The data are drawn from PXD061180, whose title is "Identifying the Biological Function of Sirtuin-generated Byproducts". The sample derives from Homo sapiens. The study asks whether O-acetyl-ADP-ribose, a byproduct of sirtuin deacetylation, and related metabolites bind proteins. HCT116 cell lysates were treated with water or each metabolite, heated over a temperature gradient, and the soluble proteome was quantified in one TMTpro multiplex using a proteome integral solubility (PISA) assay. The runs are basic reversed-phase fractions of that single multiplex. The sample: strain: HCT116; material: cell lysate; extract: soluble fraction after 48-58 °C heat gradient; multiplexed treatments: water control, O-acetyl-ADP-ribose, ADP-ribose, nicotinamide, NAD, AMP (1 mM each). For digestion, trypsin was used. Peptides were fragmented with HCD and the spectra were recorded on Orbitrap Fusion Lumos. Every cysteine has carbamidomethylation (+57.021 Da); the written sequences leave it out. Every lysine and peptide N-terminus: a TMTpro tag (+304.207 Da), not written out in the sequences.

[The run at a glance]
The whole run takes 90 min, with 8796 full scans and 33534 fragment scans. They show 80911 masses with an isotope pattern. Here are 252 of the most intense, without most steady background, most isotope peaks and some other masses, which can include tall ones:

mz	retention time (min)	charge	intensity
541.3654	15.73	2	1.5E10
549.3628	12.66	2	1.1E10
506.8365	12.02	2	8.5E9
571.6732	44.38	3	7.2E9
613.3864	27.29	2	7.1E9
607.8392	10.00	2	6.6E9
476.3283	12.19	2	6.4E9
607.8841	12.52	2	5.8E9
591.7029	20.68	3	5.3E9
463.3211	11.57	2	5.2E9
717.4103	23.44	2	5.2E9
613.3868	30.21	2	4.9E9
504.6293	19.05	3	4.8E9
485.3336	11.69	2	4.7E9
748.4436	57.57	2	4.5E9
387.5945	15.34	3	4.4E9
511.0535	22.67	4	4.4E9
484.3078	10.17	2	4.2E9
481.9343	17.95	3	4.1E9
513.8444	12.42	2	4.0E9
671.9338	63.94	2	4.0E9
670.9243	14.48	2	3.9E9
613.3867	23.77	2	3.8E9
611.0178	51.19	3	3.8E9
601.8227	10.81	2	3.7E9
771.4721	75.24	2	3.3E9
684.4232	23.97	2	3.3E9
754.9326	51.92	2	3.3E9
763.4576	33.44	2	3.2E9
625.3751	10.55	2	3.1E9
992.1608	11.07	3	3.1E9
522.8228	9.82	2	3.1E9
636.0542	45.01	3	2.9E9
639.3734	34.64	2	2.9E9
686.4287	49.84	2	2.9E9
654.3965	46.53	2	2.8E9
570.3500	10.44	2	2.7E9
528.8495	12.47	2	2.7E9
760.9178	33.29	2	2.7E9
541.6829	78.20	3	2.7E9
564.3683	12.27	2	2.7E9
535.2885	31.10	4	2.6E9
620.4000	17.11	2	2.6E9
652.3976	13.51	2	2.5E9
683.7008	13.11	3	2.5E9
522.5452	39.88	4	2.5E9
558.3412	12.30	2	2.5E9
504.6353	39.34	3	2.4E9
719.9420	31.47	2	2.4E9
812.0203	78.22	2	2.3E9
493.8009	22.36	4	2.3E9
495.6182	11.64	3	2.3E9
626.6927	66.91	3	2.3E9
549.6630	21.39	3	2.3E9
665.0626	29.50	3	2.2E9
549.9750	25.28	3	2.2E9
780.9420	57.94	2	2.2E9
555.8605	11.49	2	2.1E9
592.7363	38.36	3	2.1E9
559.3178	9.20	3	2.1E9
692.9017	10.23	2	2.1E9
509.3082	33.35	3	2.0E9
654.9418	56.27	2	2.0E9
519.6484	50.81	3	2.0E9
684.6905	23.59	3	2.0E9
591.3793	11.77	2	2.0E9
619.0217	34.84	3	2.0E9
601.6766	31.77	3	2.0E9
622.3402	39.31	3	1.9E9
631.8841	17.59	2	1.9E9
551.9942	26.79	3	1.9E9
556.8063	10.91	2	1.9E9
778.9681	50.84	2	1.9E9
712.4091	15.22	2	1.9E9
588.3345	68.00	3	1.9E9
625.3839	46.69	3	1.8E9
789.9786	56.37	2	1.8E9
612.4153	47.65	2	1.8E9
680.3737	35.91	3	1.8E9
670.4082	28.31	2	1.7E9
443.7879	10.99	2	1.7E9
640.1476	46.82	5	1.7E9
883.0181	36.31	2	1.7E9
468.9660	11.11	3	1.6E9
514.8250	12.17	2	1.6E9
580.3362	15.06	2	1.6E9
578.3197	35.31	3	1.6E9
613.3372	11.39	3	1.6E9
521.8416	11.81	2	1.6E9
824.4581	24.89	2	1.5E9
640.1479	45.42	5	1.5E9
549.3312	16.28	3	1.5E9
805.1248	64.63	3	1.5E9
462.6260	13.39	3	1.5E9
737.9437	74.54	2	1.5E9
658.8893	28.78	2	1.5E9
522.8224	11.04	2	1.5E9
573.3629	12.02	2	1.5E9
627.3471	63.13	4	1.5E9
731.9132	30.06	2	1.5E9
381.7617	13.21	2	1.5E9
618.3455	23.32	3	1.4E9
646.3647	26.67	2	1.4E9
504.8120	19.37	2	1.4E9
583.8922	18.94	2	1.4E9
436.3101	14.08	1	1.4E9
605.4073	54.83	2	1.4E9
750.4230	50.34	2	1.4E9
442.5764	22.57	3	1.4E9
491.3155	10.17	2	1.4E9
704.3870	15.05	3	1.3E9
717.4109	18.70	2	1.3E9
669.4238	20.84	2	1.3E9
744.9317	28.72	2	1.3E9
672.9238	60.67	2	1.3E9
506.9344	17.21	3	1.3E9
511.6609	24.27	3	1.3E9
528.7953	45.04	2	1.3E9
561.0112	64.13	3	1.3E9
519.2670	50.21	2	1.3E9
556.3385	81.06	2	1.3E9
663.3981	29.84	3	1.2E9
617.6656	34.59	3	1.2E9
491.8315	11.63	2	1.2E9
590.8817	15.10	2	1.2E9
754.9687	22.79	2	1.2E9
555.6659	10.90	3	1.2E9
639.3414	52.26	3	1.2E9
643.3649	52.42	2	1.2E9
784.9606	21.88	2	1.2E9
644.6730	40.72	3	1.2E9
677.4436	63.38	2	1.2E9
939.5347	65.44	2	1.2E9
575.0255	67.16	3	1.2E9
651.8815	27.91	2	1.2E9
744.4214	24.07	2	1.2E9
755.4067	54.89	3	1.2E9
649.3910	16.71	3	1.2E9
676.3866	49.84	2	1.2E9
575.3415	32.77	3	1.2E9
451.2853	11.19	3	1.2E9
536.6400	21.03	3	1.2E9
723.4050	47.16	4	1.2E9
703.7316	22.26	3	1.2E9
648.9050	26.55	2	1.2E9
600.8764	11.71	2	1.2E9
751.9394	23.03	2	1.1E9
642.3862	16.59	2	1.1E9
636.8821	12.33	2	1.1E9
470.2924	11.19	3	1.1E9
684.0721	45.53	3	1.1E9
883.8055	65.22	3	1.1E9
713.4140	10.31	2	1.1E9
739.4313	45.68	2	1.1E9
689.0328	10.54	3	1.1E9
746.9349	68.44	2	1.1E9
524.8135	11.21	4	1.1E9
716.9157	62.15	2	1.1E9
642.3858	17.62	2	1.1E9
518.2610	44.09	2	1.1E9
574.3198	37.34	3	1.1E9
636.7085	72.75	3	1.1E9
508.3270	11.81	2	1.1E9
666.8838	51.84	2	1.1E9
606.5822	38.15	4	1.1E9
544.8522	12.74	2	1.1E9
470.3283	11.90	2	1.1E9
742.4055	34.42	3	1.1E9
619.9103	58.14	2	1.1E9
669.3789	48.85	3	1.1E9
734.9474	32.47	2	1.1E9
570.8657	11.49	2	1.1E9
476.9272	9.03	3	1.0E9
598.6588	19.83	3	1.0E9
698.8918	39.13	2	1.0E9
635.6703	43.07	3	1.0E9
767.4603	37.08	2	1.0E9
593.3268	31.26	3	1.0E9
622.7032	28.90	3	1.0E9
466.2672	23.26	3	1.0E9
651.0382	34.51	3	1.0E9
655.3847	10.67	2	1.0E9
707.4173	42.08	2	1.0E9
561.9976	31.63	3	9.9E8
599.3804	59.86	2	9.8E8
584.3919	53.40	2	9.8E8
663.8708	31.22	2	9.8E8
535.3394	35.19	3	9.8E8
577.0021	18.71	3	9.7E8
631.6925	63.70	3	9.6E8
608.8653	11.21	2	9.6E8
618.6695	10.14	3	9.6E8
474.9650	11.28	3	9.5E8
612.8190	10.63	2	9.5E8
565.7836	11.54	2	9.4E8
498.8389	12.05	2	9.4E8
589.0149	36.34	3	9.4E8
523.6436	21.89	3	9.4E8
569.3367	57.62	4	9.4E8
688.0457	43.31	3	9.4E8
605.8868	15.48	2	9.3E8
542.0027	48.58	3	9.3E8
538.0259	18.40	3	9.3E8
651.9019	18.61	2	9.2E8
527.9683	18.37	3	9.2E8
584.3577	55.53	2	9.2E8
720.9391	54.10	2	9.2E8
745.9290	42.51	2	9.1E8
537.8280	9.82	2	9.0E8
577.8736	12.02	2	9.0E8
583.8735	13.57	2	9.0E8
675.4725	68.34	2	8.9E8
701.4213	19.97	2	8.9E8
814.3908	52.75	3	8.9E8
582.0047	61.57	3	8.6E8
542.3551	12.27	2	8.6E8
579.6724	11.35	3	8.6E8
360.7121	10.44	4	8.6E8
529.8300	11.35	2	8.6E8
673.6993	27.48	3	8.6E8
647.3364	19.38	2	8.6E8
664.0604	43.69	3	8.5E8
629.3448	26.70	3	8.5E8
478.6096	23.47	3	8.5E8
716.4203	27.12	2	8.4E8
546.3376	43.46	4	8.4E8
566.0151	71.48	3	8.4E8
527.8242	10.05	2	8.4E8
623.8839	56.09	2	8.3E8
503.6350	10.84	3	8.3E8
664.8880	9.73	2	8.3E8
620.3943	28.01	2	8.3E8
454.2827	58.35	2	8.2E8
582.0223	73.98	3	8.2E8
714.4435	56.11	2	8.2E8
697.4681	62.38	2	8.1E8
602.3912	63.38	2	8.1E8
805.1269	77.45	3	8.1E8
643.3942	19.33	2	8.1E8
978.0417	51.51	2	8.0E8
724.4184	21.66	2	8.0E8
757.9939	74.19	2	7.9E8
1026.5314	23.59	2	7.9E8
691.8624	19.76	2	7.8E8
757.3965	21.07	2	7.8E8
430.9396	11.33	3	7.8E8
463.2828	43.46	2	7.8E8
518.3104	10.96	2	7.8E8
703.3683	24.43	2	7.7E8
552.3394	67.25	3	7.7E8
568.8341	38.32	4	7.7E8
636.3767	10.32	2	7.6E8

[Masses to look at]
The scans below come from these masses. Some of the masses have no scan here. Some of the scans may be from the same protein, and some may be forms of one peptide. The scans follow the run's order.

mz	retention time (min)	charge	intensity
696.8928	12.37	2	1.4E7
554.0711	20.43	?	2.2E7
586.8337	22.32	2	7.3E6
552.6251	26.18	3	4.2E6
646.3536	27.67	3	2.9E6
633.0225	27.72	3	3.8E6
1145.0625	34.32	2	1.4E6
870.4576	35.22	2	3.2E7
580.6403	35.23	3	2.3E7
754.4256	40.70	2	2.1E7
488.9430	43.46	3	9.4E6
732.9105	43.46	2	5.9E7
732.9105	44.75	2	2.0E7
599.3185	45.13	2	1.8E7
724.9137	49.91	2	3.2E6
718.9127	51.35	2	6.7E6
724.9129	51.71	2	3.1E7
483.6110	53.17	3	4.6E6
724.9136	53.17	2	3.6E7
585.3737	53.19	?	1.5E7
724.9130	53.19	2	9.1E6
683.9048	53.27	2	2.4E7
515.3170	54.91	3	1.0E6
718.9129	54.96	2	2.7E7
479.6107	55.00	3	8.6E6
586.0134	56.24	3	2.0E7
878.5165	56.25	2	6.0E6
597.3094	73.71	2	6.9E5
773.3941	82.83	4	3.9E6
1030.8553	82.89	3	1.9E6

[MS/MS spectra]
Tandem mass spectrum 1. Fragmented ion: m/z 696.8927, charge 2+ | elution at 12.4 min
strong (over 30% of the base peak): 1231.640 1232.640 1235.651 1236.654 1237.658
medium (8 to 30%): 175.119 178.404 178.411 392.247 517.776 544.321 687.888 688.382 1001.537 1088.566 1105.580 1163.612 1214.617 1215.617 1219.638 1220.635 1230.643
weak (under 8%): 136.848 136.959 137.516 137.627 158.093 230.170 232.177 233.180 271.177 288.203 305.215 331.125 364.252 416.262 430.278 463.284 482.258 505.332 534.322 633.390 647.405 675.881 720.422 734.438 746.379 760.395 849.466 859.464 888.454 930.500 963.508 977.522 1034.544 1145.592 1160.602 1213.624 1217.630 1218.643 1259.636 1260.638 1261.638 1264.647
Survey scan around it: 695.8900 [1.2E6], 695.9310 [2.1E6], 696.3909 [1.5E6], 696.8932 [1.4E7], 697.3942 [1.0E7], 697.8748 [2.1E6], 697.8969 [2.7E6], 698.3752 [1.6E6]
Candidate sequences:
1. SLQSENAALR: confident, 99%
Fragment assignments: 158.093 = y1-NH3; 175.119 = y1; 271.177 = y2-NH3; 288.203 = y2; 305.215 = intact tag; 331.125 = int. SEN; 364.252 = a1; 392.247 = b1; 430.278 = y4; 505.332 = b2; 544.321 = y5; 633.390 = b3; 687.888 = p-H2O 2+; 688.382 = p-NH3 2+; 720.422 = b4; 760.395 = y7; 849.466 = b5; 888.454 = y8; 963.508 = b6; 1001.537 = y9; 1034.544 = b7; 1105.580 = b8

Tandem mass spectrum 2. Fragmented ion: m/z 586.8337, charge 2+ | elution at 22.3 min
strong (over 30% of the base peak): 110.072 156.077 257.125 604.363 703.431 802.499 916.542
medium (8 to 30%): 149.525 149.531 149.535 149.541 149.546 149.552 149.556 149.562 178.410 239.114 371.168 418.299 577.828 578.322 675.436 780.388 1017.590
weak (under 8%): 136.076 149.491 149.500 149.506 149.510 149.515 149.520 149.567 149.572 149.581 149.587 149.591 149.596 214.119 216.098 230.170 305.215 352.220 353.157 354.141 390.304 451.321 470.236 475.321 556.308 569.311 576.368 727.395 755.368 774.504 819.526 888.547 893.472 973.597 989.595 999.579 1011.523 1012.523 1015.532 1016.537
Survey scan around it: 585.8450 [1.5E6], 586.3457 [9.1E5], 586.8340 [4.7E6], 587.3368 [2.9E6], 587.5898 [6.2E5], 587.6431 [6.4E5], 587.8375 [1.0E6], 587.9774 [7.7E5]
Candidate sequences:
1. LGEVVNTH: confident, 99%
Fragment assignments: 110.072 = imm(H); 156.077 = y1; 214.119 = int. VN; 216.098 = int. NT; 239.114 = y2-H2O; 257.125 = y2; 305.215 = intact tag; 353.157 = y3-H2O; 354.141 = y3-NH3; 371.168 = y3; 390.304 = a1; 418.299 = b1; 470.236 = y4; 475.321 = b2; 576.368 = a3; 577.828 = p-H2O 2+; 578.322 = p-NH3 2+; 604.363 = b3; 675.436 = a4; 703.431 = b4; 755.368 = y7; 774.504 = a5; 802.499 = b5; 888.547 = a6; 916.542 = b6; 989.595 = a7; 999.579 = b7-H2O; 1017.590 = b7

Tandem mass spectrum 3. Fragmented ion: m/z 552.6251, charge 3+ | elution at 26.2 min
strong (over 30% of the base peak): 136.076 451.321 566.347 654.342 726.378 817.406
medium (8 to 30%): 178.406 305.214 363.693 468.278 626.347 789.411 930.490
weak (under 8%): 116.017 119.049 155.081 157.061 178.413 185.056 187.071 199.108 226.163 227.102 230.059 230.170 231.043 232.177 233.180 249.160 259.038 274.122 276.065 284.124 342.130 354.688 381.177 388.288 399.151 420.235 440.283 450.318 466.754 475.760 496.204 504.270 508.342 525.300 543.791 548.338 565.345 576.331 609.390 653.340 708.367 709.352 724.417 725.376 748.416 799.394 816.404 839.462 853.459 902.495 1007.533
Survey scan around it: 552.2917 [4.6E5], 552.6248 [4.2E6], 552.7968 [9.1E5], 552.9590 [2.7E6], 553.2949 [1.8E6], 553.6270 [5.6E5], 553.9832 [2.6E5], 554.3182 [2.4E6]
Candidate sequences:
1. YGEYICDK: confident, 99%
Fragment assignments: 136.076 = imm(Y); 187.071 = int. GE; 226.163 = y1 2+; 274.122 = int. IC; 276.065 = int. CD; 305.214 = intact tag; 354.688 = y3-H2O 2+; 363.693 = y3 2+; 420.235 = y4 2+; 440.283 = a1; 451.321 = y1; 468.278 = b1; 525.300 = b2; 548.338 = y2-H2O; 566.347 = y2; 626.347 = a3; 654.342 = b3; 708.367 = y3-H2O; 709.352 = y3-NH3; 726.378 = y3; 789.411 = a4; 799.394 = b4-H2O; 817.406 = b4; 839.462 = y4; 902.495 = a5; 930.490 = b5

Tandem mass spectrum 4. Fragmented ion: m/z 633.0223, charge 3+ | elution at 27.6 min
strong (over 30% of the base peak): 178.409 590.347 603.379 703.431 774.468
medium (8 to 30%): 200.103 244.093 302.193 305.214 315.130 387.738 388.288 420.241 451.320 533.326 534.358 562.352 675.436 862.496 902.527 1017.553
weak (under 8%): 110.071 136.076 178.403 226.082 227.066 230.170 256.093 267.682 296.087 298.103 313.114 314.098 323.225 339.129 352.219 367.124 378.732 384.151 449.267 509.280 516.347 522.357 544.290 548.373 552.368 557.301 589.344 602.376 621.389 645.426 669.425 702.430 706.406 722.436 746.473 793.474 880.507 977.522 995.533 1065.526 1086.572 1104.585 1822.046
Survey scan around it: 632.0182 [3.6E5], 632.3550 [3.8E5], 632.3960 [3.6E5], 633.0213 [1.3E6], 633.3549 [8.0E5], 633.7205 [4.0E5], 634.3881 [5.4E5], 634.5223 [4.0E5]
Candidate sequences:
1. DLGLAQDSATST[Dehydrated]K: leaning, 75%
2. DLGLAQDSATS[Dehydrated]TK: doubtful, 10%
Positional isomers that this scan does not fully resolve.
Fragment assignments, taking the likeliest candidate: 200.103 = int. AQ; 244.093 = int. QD; 267.682 = y2 2+; 302.193 = y3-H2O 2+; 305.214 = intact tag; 315.130 = int. AQD; 420.241 = b1; 451.320 = y1; 516.347 = y2-H2O; 533.326 = b2; 534.358 = y2; 562.352 = a3; 590.347 = b3; 603.379 = y3-H2O; 621.389 = y3; 675.436 = a4; 703.431 = b4; 722.436 = y4; 746.473 = a5; 774.468 = b5; 793.474 = y5; 862.496 = y6-H2O; 880.507 = y6; 902.527 = b6; 977.522 = y7-H2O; 995.533 = y7; 1017.553 = b7; 1086.572 = b8-H2O; 1104.585 = b8

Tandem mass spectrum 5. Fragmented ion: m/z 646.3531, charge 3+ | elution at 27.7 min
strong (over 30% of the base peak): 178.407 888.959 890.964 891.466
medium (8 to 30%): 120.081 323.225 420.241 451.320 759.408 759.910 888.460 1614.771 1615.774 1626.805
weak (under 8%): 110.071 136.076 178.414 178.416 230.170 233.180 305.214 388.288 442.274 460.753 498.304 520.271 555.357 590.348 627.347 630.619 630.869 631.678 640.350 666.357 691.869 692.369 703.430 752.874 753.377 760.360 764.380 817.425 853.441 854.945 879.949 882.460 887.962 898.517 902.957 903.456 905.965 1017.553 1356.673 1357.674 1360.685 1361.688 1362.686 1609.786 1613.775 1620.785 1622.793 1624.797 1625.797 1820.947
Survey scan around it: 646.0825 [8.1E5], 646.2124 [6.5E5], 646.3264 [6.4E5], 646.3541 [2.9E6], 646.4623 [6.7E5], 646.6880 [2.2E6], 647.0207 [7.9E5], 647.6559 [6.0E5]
Candidate sequences:
1. DLGLAQDSATSTK and a sodium ion in place of a proton (+21.982 Da), position not fixed by the fragments: tentative, 40%
2. anything else: tentative, 60%
Fragment assignments: 305.214 = intact tag; 420.241 = b1; 451.320 = y1; 590.348 = b3; 640.350 = p-H2O 3+; 703.430 = b4; 759.408 = y12 2+; 759.910 = y12 2+ 13C; 898.517 = y6

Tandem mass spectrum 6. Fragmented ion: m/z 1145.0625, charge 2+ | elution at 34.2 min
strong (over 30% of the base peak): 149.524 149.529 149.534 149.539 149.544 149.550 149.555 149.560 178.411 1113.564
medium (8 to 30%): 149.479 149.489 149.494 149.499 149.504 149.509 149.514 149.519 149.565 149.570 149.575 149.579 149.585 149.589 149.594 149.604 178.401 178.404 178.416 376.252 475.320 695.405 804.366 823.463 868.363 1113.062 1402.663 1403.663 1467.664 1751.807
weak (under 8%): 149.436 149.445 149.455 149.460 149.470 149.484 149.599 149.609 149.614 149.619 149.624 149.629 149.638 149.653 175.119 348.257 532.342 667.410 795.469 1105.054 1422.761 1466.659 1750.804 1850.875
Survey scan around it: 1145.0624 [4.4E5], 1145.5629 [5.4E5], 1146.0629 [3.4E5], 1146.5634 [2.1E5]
Candidate sequences:
1. AVGYQPTLATDMGTM[Oxidation]QER: tentative, 50%
2. AVGYQPTLATDM[Oxidation]GTMQER: tentative, 40%
3. anything else: doubtful, 10%
Positional isomers that this scan does not fully resolve.
Fragment assignments, taking the likeliest candidate: 175.119 = y1; 348.257 = a1; 376.252 = b1; 475.320 = b2; 532.342 = b3; 667.410 = a4; 695.405 = b4; 795.469 = a5; 804.366 = y7-CH4SO; 823.463 = b5; 868.363 = y7; 1113.062 = p-CH4SO 2+; 1402.663 = y13-CH4SO; 1403.663 = y13-CH4SO 13C; 1466.659 = y13; 1467.664 = y13 13C; 1750.804 = y16-CH4SO

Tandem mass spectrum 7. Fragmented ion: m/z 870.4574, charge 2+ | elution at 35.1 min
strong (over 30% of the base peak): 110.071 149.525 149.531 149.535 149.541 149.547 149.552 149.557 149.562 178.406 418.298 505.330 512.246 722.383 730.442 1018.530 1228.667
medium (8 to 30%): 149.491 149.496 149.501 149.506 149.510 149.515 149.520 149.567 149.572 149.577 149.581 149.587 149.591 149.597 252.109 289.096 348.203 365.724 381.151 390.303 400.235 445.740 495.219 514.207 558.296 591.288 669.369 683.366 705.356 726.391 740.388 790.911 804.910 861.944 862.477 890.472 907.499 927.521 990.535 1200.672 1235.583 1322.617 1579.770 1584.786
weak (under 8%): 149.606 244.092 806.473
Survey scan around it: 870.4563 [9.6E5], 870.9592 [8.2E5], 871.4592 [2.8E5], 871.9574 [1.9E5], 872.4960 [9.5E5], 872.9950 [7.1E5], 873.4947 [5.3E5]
Candidate sequences:
1. LSPQCQPLHNEL: confident, 99%
Fragment assignments: 110.071 = imm(H); 244.092 = int. NE; 252.109 = int. HN; 289.096 = int. QC; 348.203 = int. PLH; 381.151 = int. HNE; 390.303 = a1; 418.298 = b1; 495.219 = y4-NH3; 505.330 = b2; 512.246 = y4; 514.207 = int. PQCQ; 591.288 = int. PLHNE; 683.366 = b9 2+; 705.356 = y6-NH3; 722.383 = y6; 730.442 = b4; 740.388 = b10 2+; 804.910 = b11 2+; 861.944 = p-NH3 2+; 862.477 = a5; 890.472 = b5; 990.535 = a6; 1018.530 = b6; 1200.672 = a8; 1228.667 = b8; 1235.583 = y10; 1322.617 = y11

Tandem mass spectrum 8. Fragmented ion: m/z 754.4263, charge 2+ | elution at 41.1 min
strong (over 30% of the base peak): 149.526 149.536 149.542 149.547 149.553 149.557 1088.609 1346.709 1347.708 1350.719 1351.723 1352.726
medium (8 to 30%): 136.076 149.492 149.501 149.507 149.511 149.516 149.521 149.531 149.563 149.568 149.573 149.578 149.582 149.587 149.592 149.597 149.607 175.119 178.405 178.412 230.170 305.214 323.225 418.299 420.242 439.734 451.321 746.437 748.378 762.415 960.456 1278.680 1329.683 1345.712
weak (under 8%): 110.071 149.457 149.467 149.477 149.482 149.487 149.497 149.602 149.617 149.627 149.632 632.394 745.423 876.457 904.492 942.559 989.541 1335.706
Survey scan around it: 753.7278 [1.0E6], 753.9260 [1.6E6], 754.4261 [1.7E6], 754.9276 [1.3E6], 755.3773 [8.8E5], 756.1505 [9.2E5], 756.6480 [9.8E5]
Candidate sequences:
1. DVLNPVYVER: fairly confident, 90%
Fragment assignments: 136.076 = imm(Y); 175.119 = y1; 305.214 = intact tag; 420.242 = b1; 632.394 = b3; 745.423 = p-H2O 2+; 746.437 = b4; 762.415 = y6; 876.457 = y7; 942.559 = b6; 989.541 = y8; 1088.609 = y9

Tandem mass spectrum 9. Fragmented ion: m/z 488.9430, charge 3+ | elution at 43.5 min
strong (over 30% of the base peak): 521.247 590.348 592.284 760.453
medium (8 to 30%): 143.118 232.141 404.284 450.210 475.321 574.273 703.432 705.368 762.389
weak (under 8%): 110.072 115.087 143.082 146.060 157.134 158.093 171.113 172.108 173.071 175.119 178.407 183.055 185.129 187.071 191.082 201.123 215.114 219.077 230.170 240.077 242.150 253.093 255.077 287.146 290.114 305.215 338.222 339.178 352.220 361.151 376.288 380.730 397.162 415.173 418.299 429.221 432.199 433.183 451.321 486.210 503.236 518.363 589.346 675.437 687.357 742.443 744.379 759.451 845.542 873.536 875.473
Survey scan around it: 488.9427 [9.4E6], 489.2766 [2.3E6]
Candidate sequences:
1. VADIGLAAW[Dioxidation]GR: fairly confident, 90%
Fragment assignments: 115.087 = int. AA-CO; 143.082 = int. AA; 143.118 = int. IG-CO; 157.134 = int. LA-CO; 158.093 = y1-NH3; 171.113 = int. IG; 175.119 = y1; 185.129 = int. LA; 187.071 = int. AD; 215.114 = y2-NH3; 232.141 = y2; 242.150 = int. GLA; 290.114 = int. AW[Dioxidation]; 305.215 = intact tag; 361.151 = int. AAW[Dioxidation]; 376.288 = a1; 404.284 = b1; 432.199 = y3-H2O; 433.183 = y3-NH3; 450.210 = y3; 475.321 = b2; 503.236 = y4-H2O; 521.247 = y4; 590.348 = b3; 592.284 = y5; 675.437 = a4; 703.432 = b4; 705.368 = y6; 742.443 = b5-H2O; 760.453 = b5; 762.389 = y7; 845.542 = a6; 873.536 = b6; 875.473 = y8

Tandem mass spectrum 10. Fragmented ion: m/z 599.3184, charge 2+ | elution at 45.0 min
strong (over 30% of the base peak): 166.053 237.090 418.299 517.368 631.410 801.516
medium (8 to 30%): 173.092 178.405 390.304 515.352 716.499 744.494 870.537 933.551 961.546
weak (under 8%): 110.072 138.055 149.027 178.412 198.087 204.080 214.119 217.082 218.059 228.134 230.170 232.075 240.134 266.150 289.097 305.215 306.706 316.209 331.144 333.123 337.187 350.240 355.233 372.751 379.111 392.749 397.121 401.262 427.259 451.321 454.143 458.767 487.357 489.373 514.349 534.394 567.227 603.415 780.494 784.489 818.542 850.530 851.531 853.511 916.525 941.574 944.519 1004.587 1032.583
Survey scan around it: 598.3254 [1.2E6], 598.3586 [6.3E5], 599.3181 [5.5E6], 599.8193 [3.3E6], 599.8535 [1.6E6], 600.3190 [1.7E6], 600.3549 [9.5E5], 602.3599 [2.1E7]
Candidate sequences:
1. LVNLGCAM[Oxidation]: confident, 99%
Fragment assignments: 166.053 = y1; 173.092 = y2-CH4SO; 204.080 = int. CA-CO; 214.119 = int. VN; 218.059 = int. GC; 228.134 = int. NL; 232.075 = int. CA; 237.090 = y2; 289.097 = int. GCA; 305.215 = intact tag; 331.144 = int. LGC; 333.123 = y3-CH4SO; 379.111 = y3-H2O; 390.304 = a1; 397.121 = y3; 418.299 = b1; 454.143 = y4; 489.373 = a2; 517.368 = b2; 567.227 = y5; 603.415 = a3; 631.410 = b3; 716.499 = a4; 744.494 = b4; 784.489 = b5-NH3; 801.516 = b5; 933.551 = a6; 944.519 = b6-NH3; 961.546 = b6; 1004.587 = a7; 1032.583 = b7

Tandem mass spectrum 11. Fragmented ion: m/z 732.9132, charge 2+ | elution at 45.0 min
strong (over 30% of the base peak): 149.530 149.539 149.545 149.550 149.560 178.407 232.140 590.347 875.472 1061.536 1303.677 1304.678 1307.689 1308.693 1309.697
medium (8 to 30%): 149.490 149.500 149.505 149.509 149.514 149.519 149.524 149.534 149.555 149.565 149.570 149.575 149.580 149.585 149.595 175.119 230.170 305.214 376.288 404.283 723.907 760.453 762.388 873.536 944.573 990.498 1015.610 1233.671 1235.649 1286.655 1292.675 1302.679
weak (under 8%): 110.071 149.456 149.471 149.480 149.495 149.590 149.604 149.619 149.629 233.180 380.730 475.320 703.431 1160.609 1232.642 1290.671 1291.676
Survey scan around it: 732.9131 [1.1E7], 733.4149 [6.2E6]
Same neutral mass as scan 9, in a different charge state, but 2 min later. Shared peaks include that scan's b3, b4, b5, b6, y1, y2, y7 and y8.
Candidate sequences:
1. VADIGLAAW[Dioxidation]GR: fairly confident, 90%
Fragment assignments: 175.119 = y1; 232.140 = y2; 305.214 = intact tag; 376.288 = a1; 404.283 = b1; 475.320 = b2; 590.347 = b3; 703.431 = b4; 723.907 = p-H2O 2+; 760.453 = b5; 762.388 = y7; 873.536 = b6; 875.472 = y8; 944.573 = b7; 990.498 = y9; 1015.610 = b8; 1061.536 = y10; 1233.671 = b9

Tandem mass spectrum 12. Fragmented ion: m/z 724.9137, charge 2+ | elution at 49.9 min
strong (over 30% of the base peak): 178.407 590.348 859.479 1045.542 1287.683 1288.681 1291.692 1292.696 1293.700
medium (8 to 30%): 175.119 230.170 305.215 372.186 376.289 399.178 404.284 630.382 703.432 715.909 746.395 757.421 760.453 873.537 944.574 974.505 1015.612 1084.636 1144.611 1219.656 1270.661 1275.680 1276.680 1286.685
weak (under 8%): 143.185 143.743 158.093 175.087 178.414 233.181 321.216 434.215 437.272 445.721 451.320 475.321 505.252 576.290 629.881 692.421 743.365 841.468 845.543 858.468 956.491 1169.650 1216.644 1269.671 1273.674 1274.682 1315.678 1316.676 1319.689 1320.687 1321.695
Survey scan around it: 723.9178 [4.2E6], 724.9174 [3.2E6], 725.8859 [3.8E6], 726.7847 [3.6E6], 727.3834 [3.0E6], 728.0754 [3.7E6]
Relative to scan 9, the neutral mass is about 15.99 Da lighter. Recurring here: scan 9's b1, b2, b3, b4, b5, b6 and y1. Moved by the same mass: that scan's y3 to 434.215, y4 to 505.252, y5 to 576.290, y7 to 746.395, y8 to 859.479.
Candidate sequences:
1. VADIGLAAW[Oxidation]GR: leaning, 75%
2. anything else: doubtful, 25%
Fragment assignments: 158.093 = y1-NH3; 175.119 = y1; 305.215 = intact tag; 376.289 = a1; 404.284 = b1; 434.215 = y3; 475.321 = b2; 505.252 = y4; 576.290 = y5; 590.348 = b3; 703.432 = b4; 715.909 = p-H2O 2+; 746.395 = y7; 760.453 = b5; 845.543 = a6; 859.479 = y8; 873.537 = b6; 944.574 = b7; 956.491 = y9-H2O; 974.505 = y9; 1015.612 = b8; 1045.542 = y10

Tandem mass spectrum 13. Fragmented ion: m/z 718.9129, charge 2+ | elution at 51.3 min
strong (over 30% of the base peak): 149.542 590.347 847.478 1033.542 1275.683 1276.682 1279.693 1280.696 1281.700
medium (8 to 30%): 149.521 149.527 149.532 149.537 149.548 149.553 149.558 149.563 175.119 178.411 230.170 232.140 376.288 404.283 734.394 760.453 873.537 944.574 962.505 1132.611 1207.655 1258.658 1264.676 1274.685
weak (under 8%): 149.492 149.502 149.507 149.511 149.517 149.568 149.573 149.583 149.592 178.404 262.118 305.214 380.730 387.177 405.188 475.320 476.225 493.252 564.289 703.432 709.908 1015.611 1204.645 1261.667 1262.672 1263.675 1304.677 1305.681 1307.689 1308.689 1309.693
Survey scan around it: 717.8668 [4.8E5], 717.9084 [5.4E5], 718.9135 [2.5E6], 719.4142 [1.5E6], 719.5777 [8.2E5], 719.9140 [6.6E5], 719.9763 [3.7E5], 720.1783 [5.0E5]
Relative to scan 9, the neutral mass is about 28.00 Da lighter. Recurring here: that scan's b1, b2, b3, b4, b5, b6, y1 and y2. Moved by the same mass: that scan's y4 to 493.252, y5 to 564.289, y7 to 734.394, y8 to 847.478.
Candidate sequences:
1. VADIGLAAW[Trp->Kynurenin]GR: fairly confident, 90%
Fragment assignments: 175.119 = y1; 232.140 = y2; 305.214 = intact tag; 376.288 = a1; 404.283 = b1; 405.188 = y3-NH3; 475.320 = b2; 476.225 = y4-NH3; 493.252 = y4; 564.289 = y5; 590.347 = b3; 703.432 = b4; 709.908 = p-H2O 2+; 734.394 = y7; 760.453 = b5; 847.478 = y8; 873.537 = b6; 944.574 = b7; 962.505 = y9; 1015.611 = b8; 1033.542 = y10

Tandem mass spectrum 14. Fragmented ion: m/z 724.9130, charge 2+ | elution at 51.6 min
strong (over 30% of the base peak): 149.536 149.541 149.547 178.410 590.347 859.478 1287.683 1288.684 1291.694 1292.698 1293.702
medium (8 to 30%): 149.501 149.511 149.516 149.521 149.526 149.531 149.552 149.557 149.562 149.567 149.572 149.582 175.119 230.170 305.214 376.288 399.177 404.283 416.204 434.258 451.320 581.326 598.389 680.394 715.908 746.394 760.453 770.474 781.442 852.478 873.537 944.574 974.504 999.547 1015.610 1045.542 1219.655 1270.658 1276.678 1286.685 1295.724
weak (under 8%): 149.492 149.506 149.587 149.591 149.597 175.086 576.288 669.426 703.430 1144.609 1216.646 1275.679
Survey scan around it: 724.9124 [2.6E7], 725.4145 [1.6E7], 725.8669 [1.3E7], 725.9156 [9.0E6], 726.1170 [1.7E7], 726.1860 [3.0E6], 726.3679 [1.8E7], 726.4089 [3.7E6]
Relative to scan 13, this peptide measures about 12.00 Da heavier. Recurring here: scan 13's b1, b3, b4, b5, b6, b7, b8 and y1. Shifted by that mass: scan 13's y5 to 576.288, y7 to 746.394, y8 to 859.478, y9 to 974.504, y10 to 1045.542.
Candidate sequences:
1. VADIGLAAW[Oxidation]GR: leaning, 75%
2. anything else: doubtful, 25%
Fragment assignments: 175.119 = y1; 305.214 = intact tag; 376.288 = a1; 404.283 = b1; 416.204 = y3-H2O; 576.288 = y5; 590.347 = b3; 703.430 = b4; 715.908 = p-H2O 2+; 746.394 = y7; 760.453 = b5; 859.478 = y8; 873.537 = b6; 944.574 = b7; 974.504 = y9; 1015.610 = b8; 1045.542 = y10

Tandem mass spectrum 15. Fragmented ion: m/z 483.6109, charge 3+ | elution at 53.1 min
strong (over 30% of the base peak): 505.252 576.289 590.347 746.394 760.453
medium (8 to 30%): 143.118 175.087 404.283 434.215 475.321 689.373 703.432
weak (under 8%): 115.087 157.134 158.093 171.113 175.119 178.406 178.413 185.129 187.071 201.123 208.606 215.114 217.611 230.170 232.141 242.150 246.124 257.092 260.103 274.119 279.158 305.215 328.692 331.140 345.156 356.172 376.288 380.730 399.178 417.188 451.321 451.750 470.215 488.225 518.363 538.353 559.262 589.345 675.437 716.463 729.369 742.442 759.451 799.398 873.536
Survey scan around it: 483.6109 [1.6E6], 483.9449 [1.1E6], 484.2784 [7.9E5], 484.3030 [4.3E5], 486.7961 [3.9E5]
Compared with scan 13, the neutral mass is about 12.00 Da heavier. Recurring here: that scan's b1, b2, b3, b4, b5, b6, y1 and y2. Moved by the same mass: scan 13's y4 to 505.252, y5 to 576.289, y7 to 746.394.
Candidate sequences:
1. VADIGLAAW[Oxidation]GR: fairly confident, 90%
Fragment assignments: 143.118 = int. IG-CO; 157.134 = int. LA-CO; 158.093 = y1-NH3; 171.113 = int. IG; 175.119 = y1; 185.129 = int. LA; 187.071 = int. AD; 215.114 = y2-NH3; 217.611 = y3 2+; 232.141 = y2; 242.150 = int. GLA; 246.124 = int. AW[Oxidation]-CO; 260.103 = int. W[Oxidation]G; 274.119 = int. AW[Oxidation]; 305.215 = intact tag; 331.140 = int. AW[Oxidation]G; 345.156 = int. AAW[Oxidation]; 376.288 = a1; 404.283 = b1; 417.188 = y3-NH3; 434.215 = y3; 475.321 = b2; 488.225 = y4-NH3; 505.252 = y4; 559.262 = y5-NH3; 576.289 = y5; 590.347 = b3; 675.437 = a4; 689.373 = y6; 703.432 = b4; 729.369 = y7-NH3; 742.442 = b5-H2O; 746.394 = y7; 760.453 = b5; 873.536 = b6

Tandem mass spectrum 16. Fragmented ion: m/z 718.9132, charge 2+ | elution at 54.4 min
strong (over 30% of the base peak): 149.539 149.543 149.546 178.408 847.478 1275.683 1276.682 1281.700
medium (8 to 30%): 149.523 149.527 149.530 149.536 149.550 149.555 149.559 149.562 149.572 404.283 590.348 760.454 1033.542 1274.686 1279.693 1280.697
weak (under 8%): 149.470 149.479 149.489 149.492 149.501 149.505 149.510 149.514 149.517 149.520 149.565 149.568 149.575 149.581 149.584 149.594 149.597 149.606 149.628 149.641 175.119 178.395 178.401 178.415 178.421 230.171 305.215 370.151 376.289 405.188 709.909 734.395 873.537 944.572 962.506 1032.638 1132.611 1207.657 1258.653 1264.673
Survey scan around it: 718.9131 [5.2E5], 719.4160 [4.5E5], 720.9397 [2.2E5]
Same precursor as scan 13, but 3 min later. Recurring here: that scan's b5, b6, b7, y1, y7, y8, y9 and y10.
Candidate sequences:
1. VADIGLAAW[Trp->Kynurenin]GR: fairly confident, 90%
Fragment assignments: 175.119 = y1; 305.215 = intact tag; 376.289 = a1; 404.283 = b1; 405.188 = y3-NH3; 590.348 = b3; 709.909 = p-H2O 2+; 734.395 = y7; 760.454 = b5; 847.478 = y8; 873.537 = b6; 944.572 = b7; 962.506 = y9; 1033.542 = y10

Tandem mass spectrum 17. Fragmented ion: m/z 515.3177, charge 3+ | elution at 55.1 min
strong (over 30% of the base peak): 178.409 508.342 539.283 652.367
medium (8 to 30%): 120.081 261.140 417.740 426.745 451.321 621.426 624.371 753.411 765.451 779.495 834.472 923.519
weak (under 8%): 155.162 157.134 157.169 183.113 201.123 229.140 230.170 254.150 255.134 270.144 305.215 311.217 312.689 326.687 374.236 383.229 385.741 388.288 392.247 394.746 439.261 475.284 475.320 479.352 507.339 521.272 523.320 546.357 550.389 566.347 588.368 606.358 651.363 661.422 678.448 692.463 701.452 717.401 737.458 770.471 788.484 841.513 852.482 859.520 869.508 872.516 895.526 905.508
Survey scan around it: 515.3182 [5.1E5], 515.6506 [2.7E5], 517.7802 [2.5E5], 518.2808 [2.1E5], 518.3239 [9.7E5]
Candidate sequences:
1. SM[Oxidation]LLSAIGK: confident, 99%
Fragment assignments: 183.113 = int. LS-H2O; 201.123 = int. LS; 305.215 = intact tag; 311.217 = y3 2+; 392.247 = b1; 451.321 = y1; 475.284 = b2-CH4SO; 508.342 = y2; 521.272 = b2-H2O; 539.283 = b2; 588.368 = b3-CH4SO; 621.426 = y3; 624.371 = a3; 652.367 = b3; 692.463 = y4; 701.452 = b4-CH4SO; 737.458 = a4; 765.451 = b4; 779.495 = y5; 788.484 = b5-CH4SO; 834.472 = b5-H2O; 852.482 = b5; 859.520 = b6-CH4SO; 895.526 = a6; 905.508 = b6-H2O; 923.519 = b6

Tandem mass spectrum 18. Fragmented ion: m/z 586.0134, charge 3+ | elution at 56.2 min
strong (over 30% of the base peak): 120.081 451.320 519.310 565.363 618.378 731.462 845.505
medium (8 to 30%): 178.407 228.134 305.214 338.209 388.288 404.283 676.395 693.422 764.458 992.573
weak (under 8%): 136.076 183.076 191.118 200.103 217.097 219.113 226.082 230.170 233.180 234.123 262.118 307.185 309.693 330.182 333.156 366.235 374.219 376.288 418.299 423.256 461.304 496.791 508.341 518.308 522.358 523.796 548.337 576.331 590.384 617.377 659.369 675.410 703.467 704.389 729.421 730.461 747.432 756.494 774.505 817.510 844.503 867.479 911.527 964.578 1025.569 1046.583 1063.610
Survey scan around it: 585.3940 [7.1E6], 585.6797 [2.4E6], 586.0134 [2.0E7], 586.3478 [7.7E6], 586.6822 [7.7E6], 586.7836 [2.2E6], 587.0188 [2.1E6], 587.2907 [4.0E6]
Candidate sequences:
1. VDVINFAQNK: confident, 99%
Fragment assignments: 120.081 = imm(F); 191.118 = int. FA-CO; 200.103 = int. AQ; 219.113 = int. FA; 228.134 = int. IN; 234.123 = int. NF-CO; 262.118 = int. NF; 305.214 = intact tag; 333.156 = int. NFA; 374.219 = y4-NH3 2+; 376.288 = a1; 404.283 = b1; 451.320 = y1; 519.310 = b2; 548.337 = y2-NH3; 565.363 = y2; 590.384 = a3; 618.378 = b3; 675.410 = y3-H2O; 676.395 = y3-NH3; 693.422 = y3; 703.467 = a4; 731.462 = b4; 747.432 = y4-NH3; 764.458 = y4; 817.510 = a5; 845.505 = b5; 911.527 = y5; 964.578 = a6; 992.573 = b6; 1025.569 = y6; 1046.583 = b7-NH3; 1063.610 = b7

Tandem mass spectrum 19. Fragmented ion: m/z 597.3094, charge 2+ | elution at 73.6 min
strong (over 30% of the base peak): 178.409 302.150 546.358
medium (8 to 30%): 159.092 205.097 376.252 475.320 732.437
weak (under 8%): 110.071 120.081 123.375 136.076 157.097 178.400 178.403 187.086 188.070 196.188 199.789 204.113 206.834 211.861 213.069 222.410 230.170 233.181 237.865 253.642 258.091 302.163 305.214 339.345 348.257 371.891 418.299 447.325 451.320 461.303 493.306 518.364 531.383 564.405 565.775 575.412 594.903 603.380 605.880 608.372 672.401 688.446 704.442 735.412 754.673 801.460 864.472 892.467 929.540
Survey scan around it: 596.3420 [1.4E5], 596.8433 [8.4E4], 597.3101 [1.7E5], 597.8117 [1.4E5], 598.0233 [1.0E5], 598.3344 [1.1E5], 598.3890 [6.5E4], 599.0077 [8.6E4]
Candidate sequences:
1. AVAWCPW: confident, 99%
Fragment assignments: 159.092 = imm(W); 187.086 = y1-H2O; 205.097 = y1; 258.091 = int. CP; 302.150 = y2; 305.214 = intact tag; 348.257 = a1; 376.252 = b1; 447.325 = a2; 475.320 = b2; 518.364 = a3; 546.358 = b3; 704.442 = a4; 732.437 = b4; 864.472 = a5; 892.467 = b5

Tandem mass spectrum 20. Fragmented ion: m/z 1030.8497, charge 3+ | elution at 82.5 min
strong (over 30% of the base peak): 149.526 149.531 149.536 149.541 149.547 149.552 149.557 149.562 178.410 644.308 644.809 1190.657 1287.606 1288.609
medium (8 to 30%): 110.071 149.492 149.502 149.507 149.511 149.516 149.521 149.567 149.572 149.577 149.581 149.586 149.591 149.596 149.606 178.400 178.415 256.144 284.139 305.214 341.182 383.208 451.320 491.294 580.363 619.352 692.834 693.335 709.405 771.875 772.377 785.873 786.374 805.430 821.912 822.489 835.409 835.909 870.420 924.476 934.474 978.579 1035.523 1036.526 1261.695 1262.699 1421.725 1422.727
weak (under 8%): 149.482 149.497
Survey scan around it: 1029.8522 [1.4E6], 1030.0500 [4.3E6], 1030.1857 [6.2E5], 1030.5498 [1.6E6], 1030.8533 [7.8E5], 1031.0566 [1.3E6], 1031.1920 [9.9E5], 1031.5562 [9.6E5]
Candidate sequences:
1. WQWETHDPWVCAPDGVLEEK: confident, 99%
Fragment assignments: 110.071 = imm(H); 305.214 = intact tag; 383.208 = int. PWV; 451.320 = y1; 491.294 = b1; 580.363 = y2; 619.352 = b2; 644.308 = b7 2+; 644.809 = b7 2+ 13C; 692.834 = b8 2+; 693.335 = b8 2+ 13C; 709.405 = y3; 785.873 = b9 2+; 786.374 = b9 2+ 13C; 805.430 = b3; 822.489 = y4; 835.409 = b10 2+; 835.909 = b10 2+ 13C; 934.474 = b4; 978.579 = y6; 1035.523 = b5; 1036.526 = b5 13C; 1190.657 = y8; 1261.695 = y9; 1262.699 = y9 13C; 1287.606 = b7; 1288.609 = b7 13C; 1421.725 = y10; 1422.727 = y10 13C

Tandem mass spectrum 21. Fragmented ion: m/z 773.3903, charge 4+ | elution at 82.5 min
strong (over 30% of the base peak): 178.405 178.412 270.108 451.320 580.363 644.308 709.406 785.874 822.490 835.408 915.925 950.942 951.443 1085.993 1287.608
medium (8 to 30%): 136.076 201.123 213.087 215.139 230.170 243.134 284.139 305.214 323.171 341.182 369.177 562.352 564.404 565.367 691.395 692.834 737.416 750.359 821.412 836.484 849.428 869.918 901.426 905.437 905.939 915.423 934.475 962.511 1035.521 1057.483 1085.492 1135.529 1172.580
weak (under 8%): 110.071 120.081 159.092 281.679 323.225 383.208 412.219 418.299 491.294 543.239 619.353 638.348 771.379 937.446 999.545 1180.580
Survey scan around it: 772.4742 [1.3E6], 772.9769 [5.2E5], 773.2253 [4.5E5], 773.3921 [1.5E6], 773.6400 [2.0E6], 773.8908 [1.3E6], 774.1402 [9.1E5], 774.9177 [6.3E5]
Same neutral mass as scan 20, at another charge and at about the same time. Shared peaks include that scan's b7 2+, b8 2+, b9 2+, b10 2+, y1, y2, y3 and y4.
Candidate sequences:
1. WQWETHDPWVCAPDGVLEEK: confident, 99%
Fragment assignments: 110.071 = imm(H); 159.092 = imm(W); 213.087 = int. DP; 215.139 = int. LE-CO; 243.134 = int. LE; 270.108 = int. PDG; 281.679 = y2-H2O 2+; 284.139 = int. PW; 305.214 = intact tag; 369.177 = int. PDGV; 383.208 = int. PWV; 451.320 = y1; 491.294 = b1; 543.239 = int. PWVC; 562.352 = y2-H2O; 580.363 = y2; 619.353 = b2; 644.308 = b7 2+; 691.395 = y3-H2O; 692.834 = b8 2+; 709.406 = y3; 785.874 = b9 2+; 822.490 = y4; 835.408 = b10 2+; 915.423 = b11 2+; 915.925 = b11 2+ 13C; 934.475 = b4; 950.942 = b12 2+; 951.443 = b12 2+ 13C; 1035.521 = b5; 1085.492 = b15 2+; 1085.993 = b15 2+ 13C; 1172.580 = b6; 1287.608 = b7

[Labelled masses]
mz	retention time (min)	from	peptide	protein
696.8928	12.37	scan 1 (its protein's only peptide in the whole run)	SLQSENAALR	CUX1 (rests on one peptide)
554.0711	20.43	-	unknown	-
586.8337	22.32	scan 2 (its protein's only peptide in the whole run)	LGEVVNTH	NMT1 (rests on one peptide)
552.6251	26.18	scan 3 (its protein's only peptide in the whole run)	YGEYICDK	DDX59 (rests on one peptide)
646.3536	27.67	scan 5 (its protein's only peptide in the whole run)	DLGLAQDSATSTK, carrying a sodium ion in place of a proton (+21.982 Da) at an undetermined site (only a guess)	HIBADH, if the peptide is right (rests on one peptide)
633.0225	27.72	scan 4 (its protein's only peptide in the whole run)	DLGLAQDSATST[Dehydrated]K (site uncertain)	HIBADH (rests on one peptide)
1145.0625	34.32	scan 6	AVGYQPTLATDMGTM[Oxidation]QER (site uncertain)	ATP5F1B
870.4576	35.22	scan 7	LSPQCQPLHNEL	SGSH
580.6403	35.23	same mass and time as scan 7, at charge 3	LSPQCQPLHNEL	SGSH
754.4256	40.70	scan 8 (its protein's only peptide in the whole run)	DVLNPVYVER	EARS2 (rests on one peptide)
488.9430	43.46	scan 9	VADIGLAAW[Dioxidation]GR	AHCY
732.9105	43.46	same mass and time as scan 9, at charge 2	VADIGLAAW[Dioxidation]GR	AHCY
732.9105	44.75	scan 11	VADIGLAAW[Dioxidation]GR	AHCY
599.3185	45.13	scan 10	LVNLGCAM[Oxidation]	AHCY
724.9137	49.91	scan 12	VADIGLAAW[Oxidation]GR (uncertain)	AHCY, if the peptide is right
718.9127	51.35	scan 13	VADIGLAAW[Trp->Kynurenin]GR	AHCY
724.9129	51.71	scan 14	VADIGLAAW[Oxidation]GR (uncertain)	AHCY, if the peptide is right
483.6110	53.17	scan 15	VADIGLAAW[Oxidation]GR	AHCY
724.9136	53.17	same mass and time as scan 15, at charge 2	VADIGLAAW[Oxidation]GR	AHCY
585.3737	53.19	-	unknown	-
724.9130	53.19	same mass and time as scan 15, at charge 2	VADIGLAAW[Oxidation]GR	AHCY
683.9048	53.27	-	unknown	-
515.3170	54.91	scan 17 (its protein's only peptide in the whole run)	SM[Oxidation]LLSAIGK	ABCF2 (rests on one peptide)
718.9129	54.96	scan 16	VADIGLAAW[Trp->Kynurenin]GR	AHCY
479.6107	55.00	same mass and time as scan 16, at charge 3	VADIGLAAW[Trp->Kynurenin]GR	AHCY
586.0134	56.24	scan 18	VDVINFAQNK	SEC16A
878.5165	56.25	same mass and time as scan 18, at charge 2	VDVINFAQNK	SEC16A
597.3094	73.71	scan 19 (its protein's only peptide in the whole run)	AVAWCPW	CDC20 (rests on one peptide)
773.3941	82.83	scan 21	WQWETHDPWVCAPDGVLEEK	SGSH
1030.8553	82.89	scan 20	WQWETHDPWVCAPDGVLEEK	SGSH

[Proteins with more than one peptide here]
- Scans 7, 20 and 21: 2 peptides of N-sulphoglucosamine sulphohydrolase (SGSH, P51688). These scans cover residues 471-502 of its 502 residues.
- Scans 9, 10, 11, 13, 15 and 16: 2 peptides of Adenosylhomocysteinase (AHCY, P23526). These scans cover residues 9-19 and 344-351 of its 432 residues. Scans 12 and 14 may belong here too.